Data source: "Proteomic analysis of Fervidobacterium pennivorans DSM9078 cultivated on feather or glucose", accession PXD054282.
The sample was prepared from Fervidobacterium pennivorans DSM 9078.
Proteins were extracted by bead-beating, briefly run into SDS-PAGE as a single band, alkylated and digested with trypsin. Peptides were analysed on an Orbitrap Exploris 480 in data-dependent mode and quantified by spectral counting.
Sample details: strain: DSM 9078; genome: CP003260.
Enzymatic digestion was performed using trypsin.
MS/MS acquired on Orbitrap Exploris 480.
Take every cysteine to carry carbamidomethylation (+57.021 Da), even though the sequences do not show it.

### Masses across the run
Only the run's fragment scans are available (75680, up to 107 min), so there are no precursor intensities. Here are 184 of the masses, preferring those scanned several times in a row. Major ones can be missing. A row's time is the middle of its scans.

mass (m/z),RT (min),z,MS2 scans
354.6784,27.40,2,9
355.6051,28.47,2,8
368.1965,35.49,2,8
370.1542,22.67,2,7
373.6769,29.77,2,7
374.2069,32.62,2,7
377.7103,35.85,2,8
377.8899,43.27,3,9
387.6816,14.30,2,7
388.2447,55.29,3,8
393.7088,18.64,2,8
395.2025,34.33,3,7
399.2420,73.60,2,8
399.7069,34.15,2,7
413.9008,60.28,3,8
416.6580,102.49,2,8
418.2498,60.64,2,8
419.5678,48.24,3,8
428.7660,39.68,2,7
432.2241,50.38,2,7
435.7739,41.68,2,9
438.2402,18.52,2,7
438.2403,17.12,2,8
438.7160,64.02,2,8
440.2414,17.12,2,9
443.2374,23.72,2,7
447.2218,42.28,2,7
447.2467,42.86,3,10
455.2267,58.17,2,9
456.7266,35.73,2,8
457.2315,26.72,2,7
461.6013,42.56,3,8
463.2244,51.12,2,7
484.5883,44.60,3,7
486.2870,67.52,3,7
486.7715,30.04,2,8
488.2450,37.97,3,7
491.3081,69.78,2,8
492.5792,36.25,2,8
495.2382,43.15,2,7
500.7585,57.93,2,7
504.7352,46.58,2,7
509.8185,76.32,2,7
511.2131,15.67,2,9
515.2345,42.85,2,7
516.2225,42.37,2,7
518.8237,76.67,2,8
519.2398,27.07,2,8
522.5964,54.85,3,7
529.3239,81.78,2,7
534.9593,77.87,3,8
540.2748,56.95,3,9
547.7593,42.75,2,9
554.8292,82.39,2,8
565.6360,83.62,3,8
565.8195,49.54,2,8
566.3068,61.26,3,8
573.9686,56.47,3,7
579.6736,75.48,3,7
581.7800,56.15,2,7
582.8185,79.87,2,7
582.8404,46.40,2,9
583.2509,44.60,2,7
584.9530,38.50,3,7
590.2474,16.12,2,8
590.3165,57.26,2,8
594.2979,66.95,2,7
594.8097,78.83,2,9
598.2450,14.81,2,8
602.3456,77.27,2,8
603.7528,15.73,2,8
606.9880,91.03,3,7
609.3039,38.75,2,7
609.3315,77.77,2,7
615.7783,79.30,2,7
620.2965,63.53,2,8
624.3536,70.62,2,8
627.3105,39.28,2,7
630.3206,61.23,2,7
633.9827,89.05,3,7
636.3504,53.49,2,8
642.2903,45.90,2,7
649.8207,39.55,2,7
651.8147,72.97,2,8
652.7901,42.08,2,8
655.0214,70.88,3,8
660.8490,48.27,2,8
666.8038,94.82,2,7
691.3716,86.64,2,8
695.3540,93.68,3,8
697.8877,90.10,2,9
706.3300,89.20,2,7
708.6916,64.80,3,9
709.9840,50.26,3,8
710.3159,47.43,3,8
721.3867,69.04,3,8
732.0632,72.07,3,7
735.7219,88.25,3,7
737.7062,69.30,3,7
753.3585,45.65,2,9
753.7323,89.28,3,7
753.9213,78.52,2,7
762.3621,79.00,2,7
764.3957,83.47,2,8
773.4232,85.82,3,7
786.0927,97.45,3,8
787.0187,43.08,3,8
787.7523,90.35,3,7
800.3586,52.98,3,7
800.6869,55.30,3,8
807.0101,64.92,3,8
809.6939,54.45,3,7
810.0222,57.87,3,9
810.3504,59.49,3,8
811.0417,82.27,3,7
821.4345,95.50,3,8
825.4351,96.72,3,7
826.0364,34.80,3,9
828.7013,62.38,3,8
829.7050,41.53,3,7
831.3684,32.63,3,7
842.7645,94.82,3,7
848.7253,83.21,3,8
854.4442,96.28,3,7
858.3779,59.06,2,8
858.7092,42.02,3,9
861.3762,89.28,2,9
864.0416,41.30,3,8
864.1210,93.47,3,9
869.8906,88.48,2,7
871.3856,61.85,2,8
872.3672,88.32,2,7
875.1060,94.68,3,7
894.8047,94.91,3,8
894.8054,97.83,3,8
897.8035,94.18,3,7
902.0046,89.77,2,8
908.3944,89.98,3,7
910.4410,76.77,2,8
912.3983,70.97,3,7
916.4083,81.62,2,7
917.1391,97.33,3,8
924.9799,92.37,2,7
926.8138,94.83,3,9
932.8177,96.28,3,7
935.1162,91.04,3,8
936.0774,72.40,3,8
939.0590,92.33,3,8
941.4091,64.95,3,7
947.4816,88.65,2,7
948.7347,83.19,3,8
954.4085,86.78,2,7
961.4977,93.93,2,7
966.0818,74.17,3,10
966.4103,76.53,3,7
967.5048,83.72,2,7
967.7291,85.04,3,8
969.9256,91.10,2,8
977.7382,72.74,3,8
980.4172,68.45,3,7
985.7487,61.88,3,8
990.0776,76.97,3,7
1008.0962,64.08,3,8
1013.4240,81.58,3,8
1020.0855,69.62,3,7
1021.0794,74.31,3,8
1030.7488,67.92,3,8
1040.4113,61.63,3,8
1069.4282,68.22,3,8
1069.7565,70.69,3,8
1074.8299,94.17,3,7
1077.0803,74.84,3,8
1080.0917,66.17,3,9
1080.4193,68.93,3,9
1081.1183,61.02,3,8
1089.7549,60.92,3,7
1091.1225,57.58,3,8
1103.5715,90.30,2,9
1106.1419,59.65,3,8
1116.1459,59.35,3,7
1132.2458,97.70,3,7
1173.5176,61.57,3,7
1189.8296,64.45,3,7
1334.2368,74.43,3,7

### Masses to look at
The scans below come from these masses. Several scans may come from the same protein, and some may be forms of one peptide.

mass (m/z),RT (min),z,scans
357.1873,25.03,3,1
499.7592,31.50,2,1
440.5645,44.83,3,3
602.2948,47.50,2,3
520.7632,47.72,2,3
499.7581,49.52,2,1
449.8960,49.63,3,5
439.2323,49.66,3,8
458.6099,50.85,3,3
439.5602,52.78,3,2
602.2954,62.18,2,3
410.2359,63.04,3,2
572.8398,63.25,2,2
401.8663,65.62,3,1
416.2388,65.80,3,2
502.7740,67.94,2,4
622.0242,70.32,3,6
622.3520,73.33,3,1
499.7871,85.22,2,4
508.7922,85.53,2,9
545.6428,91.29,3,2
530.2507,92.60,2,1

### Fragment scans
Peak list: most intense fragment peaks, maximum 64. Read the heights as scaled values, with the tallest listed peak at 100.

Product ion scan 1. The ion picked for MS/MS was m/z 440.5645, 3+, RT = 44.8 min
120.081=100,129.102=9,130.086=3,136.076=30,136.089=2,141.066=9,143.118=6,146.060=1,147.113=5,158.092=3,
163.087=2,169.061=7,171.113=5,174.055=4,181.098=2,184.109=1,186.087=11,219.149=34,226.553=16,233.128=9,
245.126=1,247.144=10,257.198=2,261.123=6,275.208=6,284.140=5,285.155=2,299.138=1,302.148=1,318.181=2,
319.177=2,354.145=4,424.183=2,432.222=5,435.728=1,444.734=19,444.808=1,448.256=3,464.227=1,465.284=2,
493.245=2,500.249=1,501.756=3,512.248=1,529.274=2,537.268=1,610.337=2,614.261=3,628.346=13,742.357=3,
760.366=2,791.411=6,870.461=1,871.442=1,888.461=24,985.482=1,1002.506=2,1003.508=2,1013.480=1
Fragment matches: 120.081 imm. F, 129.102 y1-H2O, 130.086 y1-NH3, 136.076 imm. Y, 143.118 internal VA-CO, 147.113 y1, 158.092 internal AN-CO, 171.113 internal VA, 186.087 internal AN, 219.149 a2, 233.128 internal PY-CO, 247.144 b2, 257.198 y2-H2O, 261.123 internal PY, 275.208 y2, 285.155 internal VAN, 318.181 b3, 319.177 internal W[Trp->Kynurenin]K, 354.145 internal YW[Trp->Kynurenin], 432.222 b4, 444.734 y6++, 448.256 y3-NH3, 465.284 y3, 493.245 y7-NH3++, 501.756 y7++, 512.248 b5-NH3, 529.274 b5, 537.268 y8++, 610.337 y4-H2O, 614.261 internal PYYW[Trp->Kynurenin], 628.346 y4, 742.357 internal PYYW[Trp->Kynurenin]K, 791.411 y5, 871.442 y6-NH3, 888.461 y6, 985.482 y7-NH3, 1002.506 y7, 1003.508 y7 iso1
Best match: FVANPYYW[Trp->Kynurenin]KK (highly likely)

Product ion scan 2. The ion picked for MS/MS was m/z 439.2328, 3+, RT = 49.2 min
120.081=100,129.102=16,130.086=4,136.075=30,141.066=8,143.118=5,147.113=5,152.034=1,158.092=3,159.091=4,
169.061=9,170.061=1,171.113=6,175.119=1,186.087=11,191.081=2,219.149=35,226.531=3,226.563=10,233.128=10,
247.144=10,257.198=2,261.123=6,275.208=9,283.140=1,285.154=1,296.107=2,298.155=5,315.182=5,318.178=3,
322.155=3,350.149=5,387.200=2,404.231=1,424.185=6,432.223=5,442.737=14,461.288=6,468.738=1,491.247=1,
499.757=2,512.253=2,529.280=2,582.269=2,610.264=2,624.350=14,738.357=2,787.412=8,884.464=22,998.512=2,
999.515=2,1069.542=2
Against scan 1, this peptide measures about 4.00 Da lighter. Shared peaks include scan 1's b2, b3, b4, b5, y1 and y2. Shifted by that mass, divided by the ion's charge: scan 1's y3 to 461.288, y4 to 624.350, y5 to 787.412, y6 to 884.464, y6++ to 442.737.
Fragment matches: 120.081 imm. F, 129.102 y1-H2O, 130.086 y1-NH3, 136.075 imm. Y, 143.118 internal VA-CO, 147.113 y1, 158.092 internal AN-CO, 159.091 imm. W, 171.113 internal VA, 186.087 internal AN, 219.149 a2, 233.128 internal PY-CO, 247.144 b2, 257.198 y2-H2O, 261.123 internal PY, 275.208 y2, 283.140 internal ANP, 285.154 internal VAN, 315.182 internal WK, 318.178 b3, 322.155 internal YW-CO, 350.149 internal YW, 404.231 a4, 424.185 internal PYY, 432.223 b4, 442.737 y6++, 461.288 y3, 491.247 y7-NH3++, 499.757 y7++, 512.253 b5-NH3, 529.280 b5, 610.264 internal PYYW, 624.350 y4, 738.357 internal PYYWK, 787.412 y5, 884.464 y6, 998.512 y7, 999.515 y7 iso1, 1069.542 y8
Best match: FVANPYYWKK (almost certain)

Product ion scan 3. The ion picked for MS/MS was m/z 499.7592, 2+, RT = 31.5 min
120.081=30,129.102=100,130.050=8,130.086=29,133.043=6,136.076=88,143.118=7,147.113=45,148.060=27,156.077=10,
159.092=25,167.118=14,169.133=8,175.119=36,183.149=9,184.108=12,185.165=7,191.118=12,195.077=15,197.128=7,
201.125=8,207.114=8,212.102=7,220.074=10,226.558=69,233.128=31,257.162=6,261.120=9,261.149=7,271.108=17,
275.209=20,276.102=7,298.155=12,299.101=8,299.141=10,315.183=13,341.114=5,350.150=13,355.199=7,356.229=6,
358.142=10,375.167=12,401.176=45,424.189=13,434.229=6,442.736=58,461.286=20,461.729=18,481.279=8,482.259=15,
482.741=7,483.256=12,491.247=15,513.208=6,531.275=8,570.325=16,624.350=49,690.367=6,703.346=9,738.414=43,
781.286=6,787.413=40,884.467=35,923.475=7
Relative to scan 2, the neutral mass is about 317.17 Da lighter. The peaks in common include scan 2's y1, y2, y3, y4, y5, y6 and y6++. Moved by the same mass: scan 2's b5 to 212.102 (b2 here).
Fragment matches: 129.102 y1-H2O, 130.086 y1-NH3, 136.076 imm. Y, 147.113 y1, 159.092 imm. W, 184.108 a2, 195.077 b2-NH3, 212.102 b2, 275.209 y2, 358.142 b3-NH3, 375.167 b3, 424.189 internal PYY, 442.736 y6++, 461.286 y3, 491.247 p-NH3++, 624.350 y4, 787.413 y5, 884.467 y6
Best match: NPYYWKK (almost certain)

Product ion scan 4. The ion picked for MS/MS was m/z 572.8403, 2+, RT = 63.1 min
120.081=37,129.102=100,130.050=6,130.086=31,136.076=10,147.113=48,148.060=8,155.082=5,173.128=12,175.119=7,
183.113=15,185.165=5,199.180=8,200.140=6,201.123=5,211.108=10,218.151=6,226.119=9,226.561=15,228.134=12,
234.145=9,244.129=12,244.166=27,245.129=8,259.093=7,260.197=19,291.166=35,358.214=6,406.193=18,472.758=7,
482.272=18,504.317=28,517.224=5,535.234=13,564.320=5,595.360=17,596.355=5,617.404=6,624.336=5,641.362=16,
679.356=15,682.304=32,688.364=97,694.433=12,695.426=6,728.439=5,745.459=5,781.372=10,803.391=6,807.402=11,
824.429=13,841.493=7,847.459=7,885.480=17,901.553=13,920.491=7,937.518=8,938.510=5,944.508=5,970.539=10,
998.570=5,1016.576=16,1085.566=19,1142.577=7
Fragment matches: 120.081 imm. F, 129.102 y1-H2O, 130.086 y1-NH3, 147.113 y1, 226.119 b2-H2O, 244.129 b2, 260.197 y2, 358.214 internal LPF, 504.317 y4, 564.320 p-NH3++, 617.404 y5, 624.336 b6-NH3, 641.362 b6, 728.439 y6-NH3, 745.459 y6, 885.480 b8, 901.553 y8, 998.570 b9, 1016.576 y9
Best match: KDGVQLPFLK (almost certain)

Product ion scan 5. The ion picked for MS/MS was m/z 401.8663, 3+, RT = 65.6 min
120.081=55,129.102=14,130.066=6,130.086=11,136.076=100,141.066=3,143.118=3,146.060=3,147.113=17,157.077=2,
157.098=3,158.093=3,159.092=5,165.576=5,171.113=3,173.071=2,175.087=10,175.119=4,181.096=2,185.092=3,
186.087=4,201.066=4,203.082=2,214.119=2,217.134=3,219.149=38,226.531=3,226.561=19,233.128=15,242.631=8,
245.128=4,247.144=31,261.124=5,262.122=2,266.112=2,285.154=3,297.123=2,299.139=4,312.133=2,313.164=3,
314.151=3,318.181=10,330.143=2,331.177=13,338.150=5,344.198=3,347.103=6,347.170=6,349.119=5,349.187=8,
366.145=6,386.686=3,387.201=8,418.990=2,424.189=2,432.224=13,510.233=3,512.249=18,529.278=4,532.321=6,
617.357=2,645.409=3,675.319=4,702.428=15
Against scan 2, the neutral mass is about 112.10 Da lighter. The peaks in common include scan 2's b2, b3, b4, b5 and y1. Moved by the same mass, divided by the ion's charge: scan 2's y3 to 349.187 (y2 here), y4 to 512.249 (y3 here), y5 to 675.319 (y4 here), y6++ to 386.686 (y5++ here).
Fragment matches: 120.081 imm. F, 129.102 y1-H2O, 130.086 y1-NH3, 136.076 imm. Y, 143.118 internal VA-CO, 147.113 y1, 158.093 internal AN-CO, 159.092 imm. W, 171.113 internal VA, 186.087 internal AN, 219.149 a2, 233.128 internal PY-CO, 247.144 b2, 261.124 internal PY, 285.154 internal VAN, 318.181 b3, 331.177 y2-H2O, 338.150 internal YW[Oxidation]-CO, 349.187 y2, 366.145 internal YW[Oxidation], 386.686 y5++, 424.189 internal PYY, 432.224 b4, 512.249 y3, 529.278 b5, 675.319 y4
Best match: FVANPYYW[Oxidation]K (highly likely)

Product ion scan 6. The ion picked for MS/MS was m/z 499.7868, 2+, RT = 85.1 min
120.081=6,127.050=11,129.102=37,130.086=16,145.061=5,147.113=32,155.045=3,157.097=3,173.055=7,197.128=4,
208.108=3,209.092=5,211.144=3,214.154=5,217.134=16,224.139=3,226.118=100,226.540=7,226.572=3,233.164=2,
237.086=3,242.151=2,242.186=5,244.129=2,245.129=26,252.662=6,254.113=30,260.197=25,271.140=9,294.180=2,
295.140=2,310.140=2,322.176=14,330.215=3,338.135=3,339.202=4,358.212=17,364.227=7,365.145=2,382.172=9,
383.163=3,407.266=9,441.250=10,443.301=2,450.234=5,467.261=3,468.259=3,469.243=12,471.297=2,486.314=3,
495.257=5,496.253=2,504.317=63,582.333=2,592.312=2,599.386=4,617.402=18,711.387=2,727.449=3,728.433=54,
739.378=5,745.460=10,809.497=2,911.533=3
Fragment matches: -
Best match: no confident match

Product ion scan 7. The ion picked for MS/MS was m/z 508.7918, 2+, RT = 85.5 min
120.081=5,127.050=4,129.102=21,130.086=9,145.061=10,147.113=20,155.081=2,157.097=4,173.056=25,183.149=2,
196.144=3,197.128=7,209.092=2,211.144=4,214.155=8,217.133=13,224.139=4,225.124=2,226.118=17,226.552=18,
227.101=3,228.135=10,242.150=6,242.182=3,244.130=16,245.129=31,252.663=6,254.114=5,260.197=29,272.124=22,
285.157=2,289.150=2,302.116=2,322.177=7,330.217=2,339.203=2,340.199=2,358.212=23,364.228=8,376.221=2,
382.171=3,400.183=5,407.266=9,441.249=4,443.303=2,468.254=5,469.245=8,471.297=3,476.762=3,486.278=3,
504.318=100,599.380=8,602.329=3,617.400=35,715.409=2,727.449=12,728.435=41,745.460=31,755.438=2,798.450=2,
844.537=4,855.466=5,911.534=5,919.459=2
Relative to scan 4, this peptide measures about 128.10 Da lighter. Recurring here: that scan's y1, y2, y4, y5 and y6.
Fragment matches: 120.081 imm. F, 129.102 y1-H2O, 130.086 y1-NH3, 145.061 a2, 147.113 y1, 157.097 internal GV, 173.056 b2, 183.149 internal LP-CO, 211.144 internal LP, 214.155 internal QL-CO, 217.133 internal PF-CO, 228.135 internal VQ, 242.150 internal QL, 244.130 a3, 245.129 internal PF, 252.663 y4++, 254.114 b3-H2O, 260.197 y2, 272.124 b3, 285.157 internal GVQ, 339.203 internal QLP, 358.212 internal LPF, 382.171 b4-H2O, 400.183 b4, 407.266 y3, 471.297 internal LPFL, 504.318 y4, 617.400 y5, 728.435 y6-NH3, 745.460 y6, 844.537 y7
Best match: DGVQLPFLK (almost certain)

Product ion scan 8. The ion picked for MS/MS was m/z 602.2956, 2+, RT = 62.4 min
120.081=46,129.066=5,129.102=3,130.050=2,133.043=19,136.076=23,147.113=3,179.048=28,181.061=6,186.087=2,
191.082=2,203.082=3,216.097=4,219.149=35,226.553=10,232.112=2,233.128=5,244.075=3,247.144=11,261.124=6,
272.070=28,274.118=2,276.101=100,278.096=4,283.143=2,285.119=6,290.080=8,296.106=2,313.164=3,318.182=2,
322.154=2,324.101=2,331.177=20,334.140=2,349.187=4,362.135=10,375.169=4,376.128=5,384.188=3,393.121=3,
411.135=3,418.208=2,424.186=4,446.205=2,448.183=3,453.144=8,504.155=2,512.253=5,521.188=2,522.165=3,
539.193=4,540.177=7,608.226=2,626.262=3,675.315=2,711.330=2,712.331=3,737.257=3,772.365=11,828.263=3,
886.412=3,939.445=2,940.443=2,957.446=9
Same neutral mass as scan 5, in a different charge state, but 3 min earlier. Shared peaks include that scan's b2, b3, y1, y2, y3 and y4.
Fragment matches: 120.081 imm. F, 129.102 y1-H2O, 136.076 imm. Y, 147.113 y1, 219.149 a2, 247.144 b2, 283.143 internal ANP, 318.182 b3, 331.177 y2-H2O, 349.187 y2, 375.169 internal NPY, 424.186 internal PYY, 446.205 internal ANPY, 512.253 y3, 626.262 internal PYYW[Oxidation], 675.315 y4, 772.365 y5, 886.412 y6, 957.446 y7
Best match: FVANPYYW[Oxidation]K (more likely than not)

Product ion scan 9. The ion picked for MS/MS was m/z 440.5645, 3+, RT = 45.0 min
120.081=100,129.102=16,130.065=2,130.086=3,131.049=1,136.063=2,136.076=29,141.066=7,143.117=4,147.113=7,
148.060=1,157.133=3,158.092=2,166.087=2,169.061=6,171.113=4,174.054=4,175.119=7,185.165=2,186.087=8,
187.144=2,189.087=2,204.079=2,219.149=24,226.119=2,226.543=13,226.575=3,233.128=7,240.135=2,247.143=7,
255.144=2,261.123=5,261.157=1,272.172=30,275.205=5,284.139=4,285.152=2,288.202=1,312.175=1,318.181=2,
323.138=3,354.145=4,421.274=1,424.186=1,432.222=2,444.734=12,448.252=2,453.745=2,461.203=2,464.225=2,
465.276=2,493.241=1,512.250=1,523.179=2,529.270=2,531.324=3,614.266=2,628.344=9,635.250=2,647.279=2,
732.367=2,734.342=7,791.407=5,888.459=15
Same precursor as scan 1 and at about the same time. The peaks in common include scan 1's b5, y1, y2, y3, y4, y5, y6 and y6++.
Fragment matches: 120.081 imm. F, 129.102 y1-H2O, 130.086 y1-NH3, 136.076 imm. Y, 143.117 internal VA-CO, 147.113 y1, 158.092 internal AN-CO, 171.113 internal VA, 186.087 internal AN, 219.149 a2, 233.128 internal PY-CO, 247.143 b2, 261.123 internal PY, 275.205 y2, 318.181 b3, 354.145 internal YW[Trp->Kynurenin], 424.186 internal PYY, 432.222 b4, 444.734 y6++, 448.252 y3-NH3, 465.276 y3, 493.241 y7-NH3++, 512.250 b5-NH3, 529.270 b5, 628.344 y4, 791.407 y5, 888.459 y6
Best match: FVANPYYW[Trp->Kynurenin]KK (highly likely)

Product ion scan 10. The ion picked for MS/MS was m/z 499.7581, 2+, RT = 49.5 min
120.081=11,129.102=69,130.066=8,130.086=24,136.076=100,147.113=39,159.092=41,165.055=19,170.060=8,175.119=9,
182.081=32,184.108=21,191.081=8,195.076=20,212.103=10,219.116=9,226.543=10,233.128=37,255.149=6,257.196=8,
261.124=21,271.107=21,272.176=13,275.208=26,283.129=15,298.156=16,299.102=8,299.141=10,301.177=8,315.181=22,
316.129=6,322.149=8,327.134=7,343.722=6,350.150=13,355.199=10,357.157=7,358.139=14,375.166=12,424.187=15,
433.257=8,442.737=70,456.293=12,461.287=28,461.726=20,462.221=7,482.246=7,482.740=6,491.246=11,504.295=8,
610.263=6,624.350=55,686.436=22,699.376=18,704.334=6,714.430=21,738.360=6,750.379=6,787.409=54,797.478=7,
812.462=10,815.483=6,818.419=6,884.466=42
Same precursor as scan 3, but 18 min later. Recurring here: scan 3's b3, y1, y2, y3, y4, y5, y6 and y6++.
Fragment matches: 129.102 y1-H2O, 130.086 y1-NH3, 136.076 imm. Y, 147.113 y1, 159.092 imm. W, 184.108 a2, 195.076 b2-NH3, 212.103 b2, 233.128 internal PY-CO, 257.196 y2-H2O, 261.124 internal PY, 275.208 y2, 299.141 internal YY-CO, 315.181 internal WK, 327.134 internal YY, 350.150 internal YW, 357.157 b3-H2O, 358.139 b3-NH3, 375.166 b3, 424.187 internal PYY, 442.737 y6++, 461.287 y3, 491.246 p-NH3++, 610.263 internal PYYW, 624.350 y4, 738.360 internal PYYWK, 787.409 y5, 884.466 y6
Best match: NPYYWKK (almost certain)

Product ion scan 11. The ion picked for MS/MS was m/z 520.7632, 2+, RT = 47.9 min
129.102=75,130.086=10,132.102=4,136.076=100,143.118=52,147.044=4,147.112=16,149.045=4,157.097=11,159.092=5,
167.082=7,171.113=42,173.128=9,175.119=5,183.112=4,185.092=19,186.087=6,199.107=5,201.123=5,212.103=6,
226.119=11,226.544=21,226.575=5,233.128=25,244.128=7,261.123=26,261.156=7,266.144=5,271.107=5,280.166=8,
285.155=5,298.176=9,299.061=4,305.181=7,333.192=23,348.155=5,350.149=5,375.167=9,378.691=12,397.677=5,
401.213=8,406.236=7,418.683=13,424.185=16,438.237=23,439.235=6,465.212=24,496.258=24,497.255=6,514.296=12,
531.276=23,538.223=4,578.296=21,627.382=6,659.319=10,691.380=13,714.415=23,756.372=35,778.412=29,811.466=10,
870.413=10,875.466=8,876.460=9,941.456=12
Fragment matches: 129.102 y1-H2O, 130.086 y1-NH3, 136.076 imm. Y, 143.118 a2, 147.112 y1, 159.092 imm. W, 171.113 b2, 285.155 b3, 333.192 y2, 375.167 internal NPY, 378.691 y5++, 424.185 internal PYY, 496.258 y3, 659.319 y4, 756.372 y5, 870.413 y6, 941.456 y7
Best match: VANPYYWK (almost certain)

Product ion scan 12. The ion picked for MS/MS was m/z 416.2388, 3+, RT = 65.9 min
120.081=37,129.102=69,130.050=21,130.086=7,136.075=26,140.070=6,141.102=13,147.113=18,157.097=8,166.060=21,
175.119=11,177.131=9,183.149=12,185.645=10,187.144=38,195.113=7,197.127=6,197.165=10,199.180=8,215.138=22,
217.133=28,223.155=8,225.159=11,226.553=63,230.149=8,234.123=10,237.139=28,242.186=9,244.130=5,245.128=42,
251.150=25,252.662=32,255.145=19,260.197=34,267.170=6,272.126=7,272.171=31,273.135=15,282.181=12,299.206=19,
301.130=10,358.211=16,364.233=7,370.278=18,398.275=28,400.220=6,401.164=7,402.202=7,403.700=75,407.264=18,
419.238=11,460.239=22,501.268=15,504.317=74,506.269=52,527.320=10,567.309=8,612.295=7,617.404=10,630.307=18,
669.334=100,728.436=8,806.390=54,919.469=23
Relative to scan 4, this peptide measures about 102.03 Da heavier. Shared peaks include scan 4's y1, y2, y4 and y5.
Fragment matches: 120.081 imm. F, 129.102 y1-H2O, 130.086 y1-NH3, 147.113 y1, 230.149 b2, 242.186 y2-H2O, 252.662 y4++, 260.197 y2, 272.126 internal DGV, 358.211 internal LPF, 400.220 internal KDGV, 401.164 internal DGVQ[Deamidated], 402.202 b4, 407.264 y3, 501.268 b5, 504.317 y4, 612.295 b6-H2O, 617.404 y5, 630.307 b6
Best match: TKDGVQ[Deamidated]LPFLK (almost certain)

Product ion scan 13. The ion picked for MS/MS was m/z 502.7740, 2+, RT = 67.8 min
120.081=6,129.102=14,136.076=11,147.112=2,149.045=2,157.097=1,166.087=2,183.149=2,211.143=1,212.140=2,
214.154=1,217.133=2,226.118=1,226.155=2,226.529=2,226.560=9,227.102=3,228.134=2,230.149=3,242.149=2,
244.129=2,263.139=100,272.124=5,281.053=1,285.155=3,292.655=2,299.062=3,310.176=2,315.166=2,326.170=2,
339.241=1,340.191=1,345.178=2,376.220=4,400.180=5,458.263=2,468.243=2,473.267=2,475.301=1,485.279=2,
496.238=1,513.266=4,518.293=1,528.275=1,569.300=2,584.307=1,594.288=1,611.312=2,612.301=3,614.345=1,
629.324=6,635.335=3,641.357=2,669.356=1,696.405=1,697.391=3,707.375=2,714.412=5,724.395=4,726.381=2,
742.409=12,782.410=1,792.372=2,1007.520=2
Fragment matches: 120.081 imm. F, 129.102 internal GV-CO, 157.097 internal GV, 166.087 y1, 183.149 internal LP-CO, 211.143 internal LP, 212.140 b2-H2O, 214.154 internal QL-CO, 228.134 internal VQ, 230.149 b2, 242.149 internal QL, 244.129 internal KD, 263.139 y2, 272.124 internal DGV, 285.155 internal GVQ, 315.166 b6++, 345.178 b3, 376.220 y3, 400.180 internal DGVQ, 611.312 b6-H2O, 612.301 b6-NH3, 629.324 b6, 714.412 a7, 724.395 b7-H2O, 742.409 b7
Best match: TKDGVQLPF (almost certain)

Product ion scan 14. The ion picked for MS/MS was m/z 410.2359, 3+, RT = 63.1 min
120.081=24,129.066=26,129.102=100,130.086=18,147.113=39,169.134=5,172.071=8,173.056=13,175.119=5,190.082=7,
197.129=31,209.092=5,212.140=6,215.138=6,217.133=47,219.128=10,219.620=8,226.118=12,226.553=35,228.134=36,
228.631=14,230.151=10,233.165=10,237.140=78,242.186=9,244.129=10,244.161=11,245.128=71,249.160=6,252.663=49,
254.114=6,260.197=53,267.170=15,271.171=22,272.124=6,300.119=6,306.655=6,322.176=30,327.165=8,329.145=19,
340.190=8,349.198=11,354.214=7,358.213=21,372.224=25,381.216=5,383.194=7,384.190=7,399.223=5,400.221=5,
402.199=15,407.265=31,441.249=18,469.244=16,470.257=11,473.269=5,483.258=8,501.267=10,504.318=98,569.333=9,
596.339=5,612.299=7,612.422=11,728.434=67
Against scan 12, the neutral mass is about 18.01 Da lighter. Shared peaks include scan 12's b2, b4, b5, y1, y2, y3, y4 and y4++. Shifted by that mass: that scan's b6 to 612.299.
Fragment matches: 120.081 imm. F, 129.102 y1-H2O, 130.086 y1-NH3, 147.113 y1, 212.140 b2-H2O, 230.151 b2, 242.186 y2-H2O, 252.663 y4++, 260.197 y2, 272.124 internal DGV, 306.655 b6++, 322.176 internal Q[Ammonia-loss]LP, 327.165 b3-H2O, 358.213 internal LPF, 381.216 internal GVQ[Ammonia-loss]L, 384.190 b4-H2O, 400.221 internal KDGV, 402.199 b4, 407.265 y3, 469.244 internal Q[Ammonia-loss]LPF, 473.269 a5, 483.258 b5-H2O, 501.267 b5, 504.318 y4, 612.299 b6, 728.434 y6
Best match: TKDGVQ[Ammonia-loss]LPFLK (more likely than not)

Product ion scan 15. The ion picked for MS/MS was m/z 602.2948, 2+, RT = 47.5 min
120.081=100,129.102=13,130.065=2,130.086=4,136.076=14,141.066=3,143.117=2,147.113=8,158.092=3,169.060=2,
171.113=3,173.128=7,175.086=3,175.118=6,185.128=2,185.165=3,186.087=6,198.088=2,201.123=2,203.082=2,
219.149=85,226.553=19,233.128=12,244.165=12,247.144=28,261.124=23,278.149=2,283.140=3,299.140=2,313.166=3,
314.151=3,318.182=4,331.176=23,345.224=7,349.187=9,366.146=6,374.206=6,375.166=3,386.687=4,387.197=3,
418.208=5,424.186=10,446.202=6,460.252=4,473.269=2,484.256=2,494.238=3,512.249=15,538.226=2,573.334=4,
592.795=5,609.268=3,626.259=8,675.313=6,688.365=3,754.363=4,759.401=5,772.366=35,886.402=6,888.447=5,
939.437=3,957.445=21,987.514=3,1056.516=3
Same neutral mass as scan 5, at another charge, but 18 min earlier. The peaks in common include scan 5's b2, b3, y1, y2, y3, y4 and y5++.
Fragment matches: 120.081 imm. F, 129.102 y1-H2O, 130.086 y1-NH3, 136.076 imm. Y, 143.117 internal VA-CO, 147.113 y1, 158.092 internal AN-CO, 171.113 internal VA, 186.087 internal AN, 219.149 a2, 233.128 internal PY-CO, 247.144 b2, 261.124 internal PY, 283.140 internal ANP, 318.182 b3, 331.176 y2-H2O, 349.187 y2, 366.146 internal YW[Oxidation], 375.166 internal NPY, 386.687 y5++, 424.186 internal PYY, 446.202 internal ANPY, 494.238 y3-H2O, 512.249 y3, 538.226 internal NPYY, 626.259 internal PYYW[Oxidation], 675.313 y4, 772.366 y5, 886.402 y6, 957.445 y7, 1056.516 y8
Best match: FVANPYYW[Oxidation]K (highly likely)

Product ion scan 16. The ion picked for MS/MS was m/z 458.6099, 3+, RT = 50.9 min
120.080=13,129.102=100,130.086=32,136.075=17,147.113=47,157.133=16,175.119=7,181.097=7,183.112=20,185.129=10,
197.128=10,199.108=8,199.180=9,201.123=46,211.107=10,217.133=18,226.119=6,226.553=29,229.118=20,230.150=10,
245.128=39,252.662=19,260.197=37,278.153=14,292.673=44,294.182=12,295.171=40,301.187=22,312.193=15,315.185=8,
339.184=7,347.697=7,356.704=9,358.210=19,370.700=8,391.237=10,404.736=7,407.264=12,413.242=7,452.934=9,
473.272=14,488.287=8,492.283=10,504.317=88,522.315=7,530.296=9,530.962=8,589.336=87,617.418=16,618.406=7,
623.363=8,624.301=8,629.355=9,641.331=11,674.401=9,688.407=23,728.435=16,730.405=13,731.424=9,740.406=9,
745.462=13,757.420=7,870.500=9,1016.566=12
Against scan 4, this peptide measures about 229.14 Da heavier. The peaks in common include that scan's y1, y2, y4 and y6. Shifted by that mass: that scan's b2 to 473.272 (b4 here), b6 to 870.500 (b8 here).
Fragment matches: 120.080 imm. F, 129.102 y1-H2O, 130.086 y1-NH3, 147.113 y1, 230.150 b2, 252.662 y4++, 260.197 y2, 315.185 b6++, 358.210 internal LPF, 370.700 b7-NH3++, 407.264 y3, 452.934 p-NH3+++, 473.272 b4, 504.317 y4, 530.296 b5, 623.363 y11++, 629.355 b6, 728.435 y6-NH3, 745.462 y6, 757.420 b7, 870.500 b8
Best match: KTKDGVQLPFLK (almost certain)

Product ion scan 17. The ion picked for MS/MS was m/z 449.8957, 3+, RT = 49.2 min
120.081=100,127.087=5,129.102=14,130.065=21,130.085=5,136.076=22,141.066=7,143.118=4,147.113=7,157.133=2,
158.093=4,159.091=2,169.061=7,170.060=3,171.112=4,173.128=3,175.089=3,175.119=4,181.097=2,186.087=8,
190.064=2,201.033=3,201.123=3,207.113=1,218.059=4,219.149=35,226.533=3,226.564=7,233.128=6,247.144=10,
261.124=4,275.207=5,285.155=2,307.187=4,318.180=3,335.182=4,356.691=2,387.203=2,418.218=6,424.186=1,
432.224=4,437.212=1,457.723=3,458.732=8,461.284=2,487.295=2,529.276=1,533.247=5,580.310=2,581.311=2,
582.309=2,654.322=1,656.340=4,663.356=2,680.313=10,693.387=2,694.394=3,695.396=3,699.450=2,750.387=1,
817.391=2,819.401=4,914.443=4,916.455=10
Relative to scan 2, the neutral mass is about 31.99 Da heavier. Shared peaks include scan 2's b2, b3, b4, b5, y1 and y2. Shifted by that mass, divided by the ion's charge: that scan's y4 to 656.340, y5 to 819.401, y6 to 916.455, y6++ to 458.732.
Fragment matches: 120.081 imm. F, 129.102 y1-H2O, 130.085 y1-NH3, 136.076 imm. Y, 143.118 internal VA-CO, 147.113 y1, 158.093 internal AN-CO, 159.091 imm. W, 171.112 internal VA, 186.087 internal AN, 219.149 a2, 233.128 internal PY-CO, 247.144 b2, 261.124 internal PY, 275.207 y2, 285.155 internal VAN, 318.180 b3, 424.186 internal PYY, 432.224 b4, 458.732 y6++, 529.276 b5, 656.340 y4, 819.401 y5, 916.455 y6
Best match: FVANPYYW[Dioxidation]KK (more likely than not)

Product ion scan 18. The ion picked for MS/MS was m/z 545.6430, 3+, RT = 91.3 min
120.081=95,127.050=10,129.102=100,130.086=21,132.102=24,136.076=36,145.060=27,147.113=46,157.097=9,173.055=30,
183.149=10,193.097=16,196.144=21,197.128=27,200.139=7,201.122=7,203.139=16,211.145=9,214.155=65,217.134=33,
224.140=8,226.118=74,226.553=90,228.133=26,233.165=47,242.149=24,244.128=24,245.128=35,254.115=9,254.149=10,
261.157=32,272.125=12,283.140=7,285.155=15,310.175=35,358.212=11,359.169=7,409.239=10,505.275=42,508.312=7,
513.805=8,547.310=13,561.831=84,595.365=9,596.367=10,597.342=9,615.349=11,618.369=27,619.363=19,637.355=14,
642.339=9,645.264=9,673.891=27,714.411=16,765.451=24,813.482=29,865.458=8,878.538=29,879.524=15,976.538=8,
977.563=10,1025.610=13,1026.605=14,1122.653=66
Compared with scan 7, the neutral mass is about 618.34 Da heavier. Recurring here: that scan's b2, b3 and y1. Moved by the same mass, divided by the ion's charge: scan 7's y2 to 878.538 (y7 here), y3 to 1025.610 (y8 here), y4 to 1122.653 (y9 here), y4++ to 561.831 (y9++ here).
Fragment matches: 120.081 imm. F, 129.102 y1-H2O, 130.086 y1-NH3, 136.076 imm. Y, 145.060 a2, 147.113 y1, 173.055 b2, 244.128 a3, 254.115 b3-H2O, 272.125 b3, 285.155 internal GVQ, 310.175 y2, 358.212 internal LPF, 409.239 y3, 508.312 y4, 561.831 y9++, 615.349 internal PFLKE, 618.369 y10++, 637.355 y5, 673.891 y11-NH3++, 765.451 y6, 878.538 y7, 1025.610 y8, 1026.605 y8 iso1, 1122.653 y9
Best match: DGVQLPFLKEVVYK (almost certain)

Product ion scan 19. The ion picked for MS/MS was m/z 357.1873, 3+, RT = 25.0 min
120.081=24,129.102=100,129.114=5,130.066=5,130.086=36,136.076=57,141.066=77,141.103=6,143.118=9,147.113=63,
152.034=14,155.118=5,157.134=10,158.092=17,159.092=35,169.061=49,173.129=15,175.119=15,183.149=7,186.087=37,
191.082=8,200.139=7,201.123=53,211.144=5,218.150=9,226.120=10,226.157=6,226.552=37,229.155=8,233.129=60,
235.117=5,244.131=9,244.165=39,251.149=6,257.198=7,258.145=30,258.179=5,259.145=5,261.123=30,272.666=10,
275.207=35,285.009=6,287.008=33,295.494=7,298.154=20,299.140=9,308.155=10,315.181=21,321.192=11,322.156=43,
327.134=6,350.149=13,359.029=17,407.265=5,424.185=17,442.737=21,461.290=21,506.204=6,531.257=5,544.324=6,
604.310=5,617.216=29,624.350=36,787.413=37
Relative to scan 3, the neutral mass is about 71.04 Da heavier. The peaks in common include scan 3's y1, y2, y3, y4, y5 and y6++.
Fragment matches: 129.102 y1-H2O, 130.086 y1-NH3, 136.076 imm. Y, 147.113 y1, 158.092 a2, 159.092 imm. W, 169.061 b2-NH3, 186.087 b2, 257.198 y2-H2O, 258.179 y2-NH3, 275.207 y2, 295.494 y6+++, 424.185 internal PYY, 442.737 y6++, 461.290 y3, 624.350 y4, 787.413 y5
Best match: ANPYYWKK (almost certain)

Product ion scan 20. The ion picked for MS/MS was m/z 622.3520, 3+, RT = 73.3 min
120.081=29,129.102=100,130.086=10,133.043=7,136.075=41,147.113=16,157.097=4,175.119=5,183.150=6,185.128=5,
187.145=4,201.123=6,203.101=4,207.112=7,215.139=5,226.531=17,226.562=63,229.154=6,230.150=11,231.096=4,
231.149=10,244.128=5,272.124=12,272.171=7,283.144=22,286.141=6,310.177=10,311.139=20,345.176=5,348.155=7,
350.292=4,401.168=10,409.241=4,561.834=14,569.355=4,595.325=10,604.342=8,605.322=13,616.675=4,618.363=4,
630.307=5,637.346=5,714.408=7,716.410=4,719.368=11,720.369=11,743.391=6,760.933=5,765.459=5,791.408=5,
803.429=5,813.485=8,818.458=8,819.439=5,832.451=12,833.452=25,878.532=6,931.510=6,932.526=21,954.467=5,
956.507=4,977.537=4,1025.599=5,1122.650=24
Compared with scan 12, this peptide measures about 618.34 Da heavier. Recurring here: that scan's b2, b6 and y1. Moved by the same mass, divided by the ion's charge: that scan's y2 to 878.532 (y7 here), y3 to 1025.599 (y8 here), y4 to 1122.650 (y9 here), y4++ to 561.834 (y9++ here).
Fragment matches: 120.081 imm. F, 129.102 y1-H2O, 130.086 y1-NH3, 136.075 imm. Y, 147.113 y1, 230.150 b2, 272.124 internal DGV, 286.141 internal GVQ[Deamidated], 310.177 y2, 345.176 b3, 401.168 internal DGVQ[Deamidated], 409.241 y3, 561.834 y9++, 616.675 p-NH3+++, 618.363 y10++, 630.307 b6, 637.346 y5, 743.391 b7, 760.933 y13++, 765.459 y6, 818.458 y14++, 878.532 y7, 1025.599 y8, 1122.650 y9
Best match: TKDGVQ[Deamidated]LPFLKEVVYK (almost certain)

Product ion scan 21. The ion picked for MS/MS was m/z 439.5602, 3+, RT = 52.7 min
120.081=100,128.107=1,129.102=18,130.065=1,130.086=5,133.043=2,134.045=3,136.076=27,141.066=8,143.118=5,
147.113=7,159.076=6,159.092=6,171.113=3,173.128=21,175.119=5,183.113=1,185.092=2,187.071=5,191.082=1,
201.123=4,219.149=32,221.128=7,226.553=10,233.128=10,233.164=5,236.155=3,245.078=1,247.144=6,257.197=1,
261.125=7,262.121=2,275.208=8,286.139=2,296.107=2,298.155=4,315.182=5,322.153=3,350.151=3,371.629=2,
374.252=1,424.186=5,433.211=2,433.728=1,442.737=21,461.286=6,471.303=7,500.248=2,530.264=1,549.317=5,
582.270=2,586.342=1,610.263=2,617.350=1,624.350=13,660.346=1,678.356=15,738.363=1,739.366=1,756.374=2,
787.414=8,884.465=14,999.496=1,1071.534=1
Compared with scan 2, the neutral mass is about 0.98 Da heavier. Shared peaks include scan 2's b2, y1, y2, y3, y4, y5, y6 and y6++. Moved by the same mass, divided by the ion's charge: scan 2's b4 to 433.211, b5 to 530.264, y7 to 999.496, y7++ to 500.248.
Fragment matches: 120.081 imm. F, 129.102 y1-H2O, 130.086 y1-NH3, 136.076 imm. Y, 143.118 internal VA-CO, 147.113 y1, 159.076 internal AN[Deamidated]-CO, 159.092 imm. W, 171.113 internal VA, 187.071 internal AN[Deamidated], 219.149 a2, 233.128 internal PY-CO, 247.144 b2, 257.197 y2-H2O, 261.125 internal PY, 275.208 y2, 286.139 internal VAN[Deamidated], 315.182 internal WK, 322.153 internal YW-CO, 350.151 internal YW, 424.186 internal PYY, 433.211 b4, 442.737 y6++, 461.286 y3, 500.248 y7++, 530.264 b5, 610.263 internal PYYW, 624.350 y4, 738.363 internal PYYWK, 787.414 y5, 884.465 y6, 999.496 y7
Best match: FVAN[Deamidated]PYYWKK (almost certain)

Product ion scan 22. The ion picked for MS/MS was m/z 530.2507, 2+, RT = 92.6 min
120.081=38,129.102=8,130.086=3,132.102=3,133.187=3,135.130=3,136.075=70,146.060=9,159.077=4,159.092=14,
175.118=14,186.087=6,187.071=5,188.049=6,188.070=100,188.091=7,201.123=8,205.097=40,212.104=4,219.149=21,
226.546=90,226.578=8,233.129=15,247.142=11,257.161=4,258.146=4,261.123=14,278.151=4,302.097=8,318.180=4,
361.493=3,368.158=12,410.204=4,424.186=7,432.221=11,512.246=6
Compared with scan 2, this peptide measures about 256.19 Da lighter. Recurring here: scan 2's b2, b3 and b4. Shifted by that mass: scan 2's y3 to 205.097 (y1 here), y4 to 368.158 (y2 here).
Fragment matches: 120.081 imm. F, 136.075 imm. Y, 159.092 imm. W, 205.097 y1, 219.149 a2, 247.142 b2, 318.180 b3, 368.158 y2, 424.186 internal PYY, 432.221 b4, 512.246 b5-NH3
Best match: FVANPYYW (almost certain)

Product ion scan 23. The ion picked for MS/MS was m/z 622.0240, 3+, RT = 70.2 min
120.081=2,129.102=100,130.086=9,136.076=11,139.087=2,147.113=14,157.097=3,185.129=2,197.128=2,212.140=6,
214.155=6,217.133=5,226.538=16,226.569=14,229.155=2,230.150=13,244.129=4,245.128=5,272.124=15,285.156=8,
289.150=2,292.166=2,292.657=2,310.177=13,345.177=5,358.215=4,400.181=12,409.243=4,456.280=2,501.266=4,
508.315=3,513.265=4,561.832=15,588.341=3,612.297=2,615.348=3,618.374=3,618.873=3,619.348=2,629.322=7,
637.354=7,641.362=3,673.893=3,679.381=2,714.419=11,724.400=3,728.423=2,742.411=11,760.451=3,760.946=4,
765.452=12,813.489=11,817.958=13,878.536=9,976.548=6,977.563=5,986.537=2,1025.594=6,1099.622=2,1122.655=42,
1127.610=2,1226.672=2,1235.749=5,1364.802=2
Relative to scan 20, this peptide measures about 0.98 Da lighter. The peaks in common include scan 20's y3, y5, y6, y7, y8, y9, y9++ and y10++. Shifted by that mass, divided by the ion's charge: scan 20's b6 to 629.322, b7 to 742.411, y13++ to 760.451, y14++ to 817.958.
Fragment matches: 120.081 imm. F, 129.102 y1-H2O, 130.086 y1-NH3, 136.076 imm. Y, 147.113 y1, 157.097 internal GV, 212.140 b2-H2O, 217.133 internal PF-CO, 230.150 b2, 244.129 internal KD, 245.128 internal PF, 272.124 internal DGV, 285.156 internal GVQ, 292.166 y2-H2O, 310.177 y2, 345.177 b3, 358.215 internal LPF, 400.181 internal DGVQ, 409.243 y3, 456.280 internal KEVV, 501.266 b5, 508.315 y4, 561.832 y9++, 588.341 y15+++, 612.297 b6-NH3, 615.348 internal PFLKE, 618.374 y10++, 618.873 y10++ iso1, 619.348 y5-H2O, 629.322 b6, 637.354 y5, 673.893 y11-NH3++, 714.419 a7, 724.400 b7-H2O, 728.423 b13++, 742.411 b7, 760.451 y13++, 760.946 y13++ iso1, 765.452 y6, 817.958 y14++, 878.536 y7, 986.537 b9, 1025.594 y8, 1099.622 b10, 1122.655 y9, 1235.749 y10
Best match: TKDGVQLPFLKEVVYK (almost certain)

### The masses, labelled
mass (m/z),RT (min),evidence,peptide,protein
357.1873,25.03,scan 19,ANPYYWKK,"ABC-type dipeptide transport system, periplasmic component (H9UEE5)"
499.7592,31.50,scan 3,NPYYWKK,"ABC-type dipeptide transport system, periplasmic component (H9UEE5)"
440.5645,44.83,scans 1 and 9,FVANPYYW[Trp->Kynurenin]KK,"ABC-type dipeptide transport system, periplasmic component (H9UEE5)"
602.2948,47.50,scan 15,FVANPYYW[Oxidation]K,"ABC-type dipeptide transport system, periplasmic component (H9UEE5)"
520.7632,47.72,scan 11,VANPYYWK,"ABC-type dipeptide transport system, periplasmic component (H9UEE5)"
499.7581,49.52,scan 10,NPYYWKK,"ABC-type dipeptide transport system, periplasmic component (H9UEE5)"
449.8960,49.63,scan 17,FVANPYYW[Dioxidation]KK (uncertain),"ABC-type dipeptide transport system, periplasmic component (H9UEE5), if the peptide is right"
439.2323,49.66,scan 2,FVANPYYWKK,"ABC-type dipeptide transport system, periplasmic component (H9UEE5)"
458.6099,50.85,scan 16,KTKDGVQLPFLK,"ABC-type dipeptide transport system, periplasmic component (H9UEE5)"
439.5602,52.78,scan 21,FVAN[Deamidated]PYYWKK,"ABC-type dipeptide transport system, periplasmic component (H9UEE5)"
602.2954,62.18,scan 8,FVANPYYW[Oxidation]K (uncertain),"ABC-type dipeptide transport system, periplasmic component (H9UEE5), if the peptide is right"
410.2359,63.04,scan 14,TKDGVQ[Ammonia-loss]LPFLK (uncertain),"ABC-type dipeptide transport system, periplasmic component (H9UEE5), if the peptide is right"
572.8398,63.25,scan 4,KDGVQLPFLK,"ABC-type dipeptide transport system, periplasmic component (H9UEE5)"
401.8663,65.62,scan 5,FVANPYYW[Oxidation]K,"ABC-type dipeptide transport system, periplasmic component (H9UEE5)"
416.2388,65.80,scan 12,TKDGVQ[Deamidated]LPFLK,"ABC-type dipeptide transport system, periplasmic component (H9UEE5)"
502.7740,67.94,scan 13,TKDGVQLPF,"ABC-type dipeptide transport system, periplasmic component (H9UEE5)"
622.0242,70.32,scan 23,TKDGVQLPFLKEVVYK,"ABC-type dipeptide transport system, periplasmic component (H9UEE5)"
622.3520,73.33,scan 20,TKDGVQ[Deamidated]LPFLKEVVYK,"ABC-type dipeptide transport system, periplasmic component (H9UEE5)"
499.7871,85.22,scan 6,unknown,-
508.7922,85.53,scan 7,DGVQLPFLK,"ABC-type dipeptide transport system, periplasmic component (H9UEE5)"
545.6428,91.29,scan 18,DGVQLPFLKEVVYK,"ABC-type dipeptide transport system, periplasmic component (H9UEE5)"
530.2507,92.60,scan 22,FVANPYYW,"ABC-type dipeptide transport system, periplasmic component (H9UEE5)"

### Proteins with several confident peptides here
- Scans 1, 2, 3, 4, 5, 7, 9, 10, 11, 12, 13, 15, 16, 18, 19, 20, 21, 22 and 23: 13 peptides of ABC-type dipeptide transport system, periplasmic component (Ferpe_1837, H9UEE5). These scans cover residues 228-253 of its 577 residues. Scans 8, 14 and 17 may belong here too.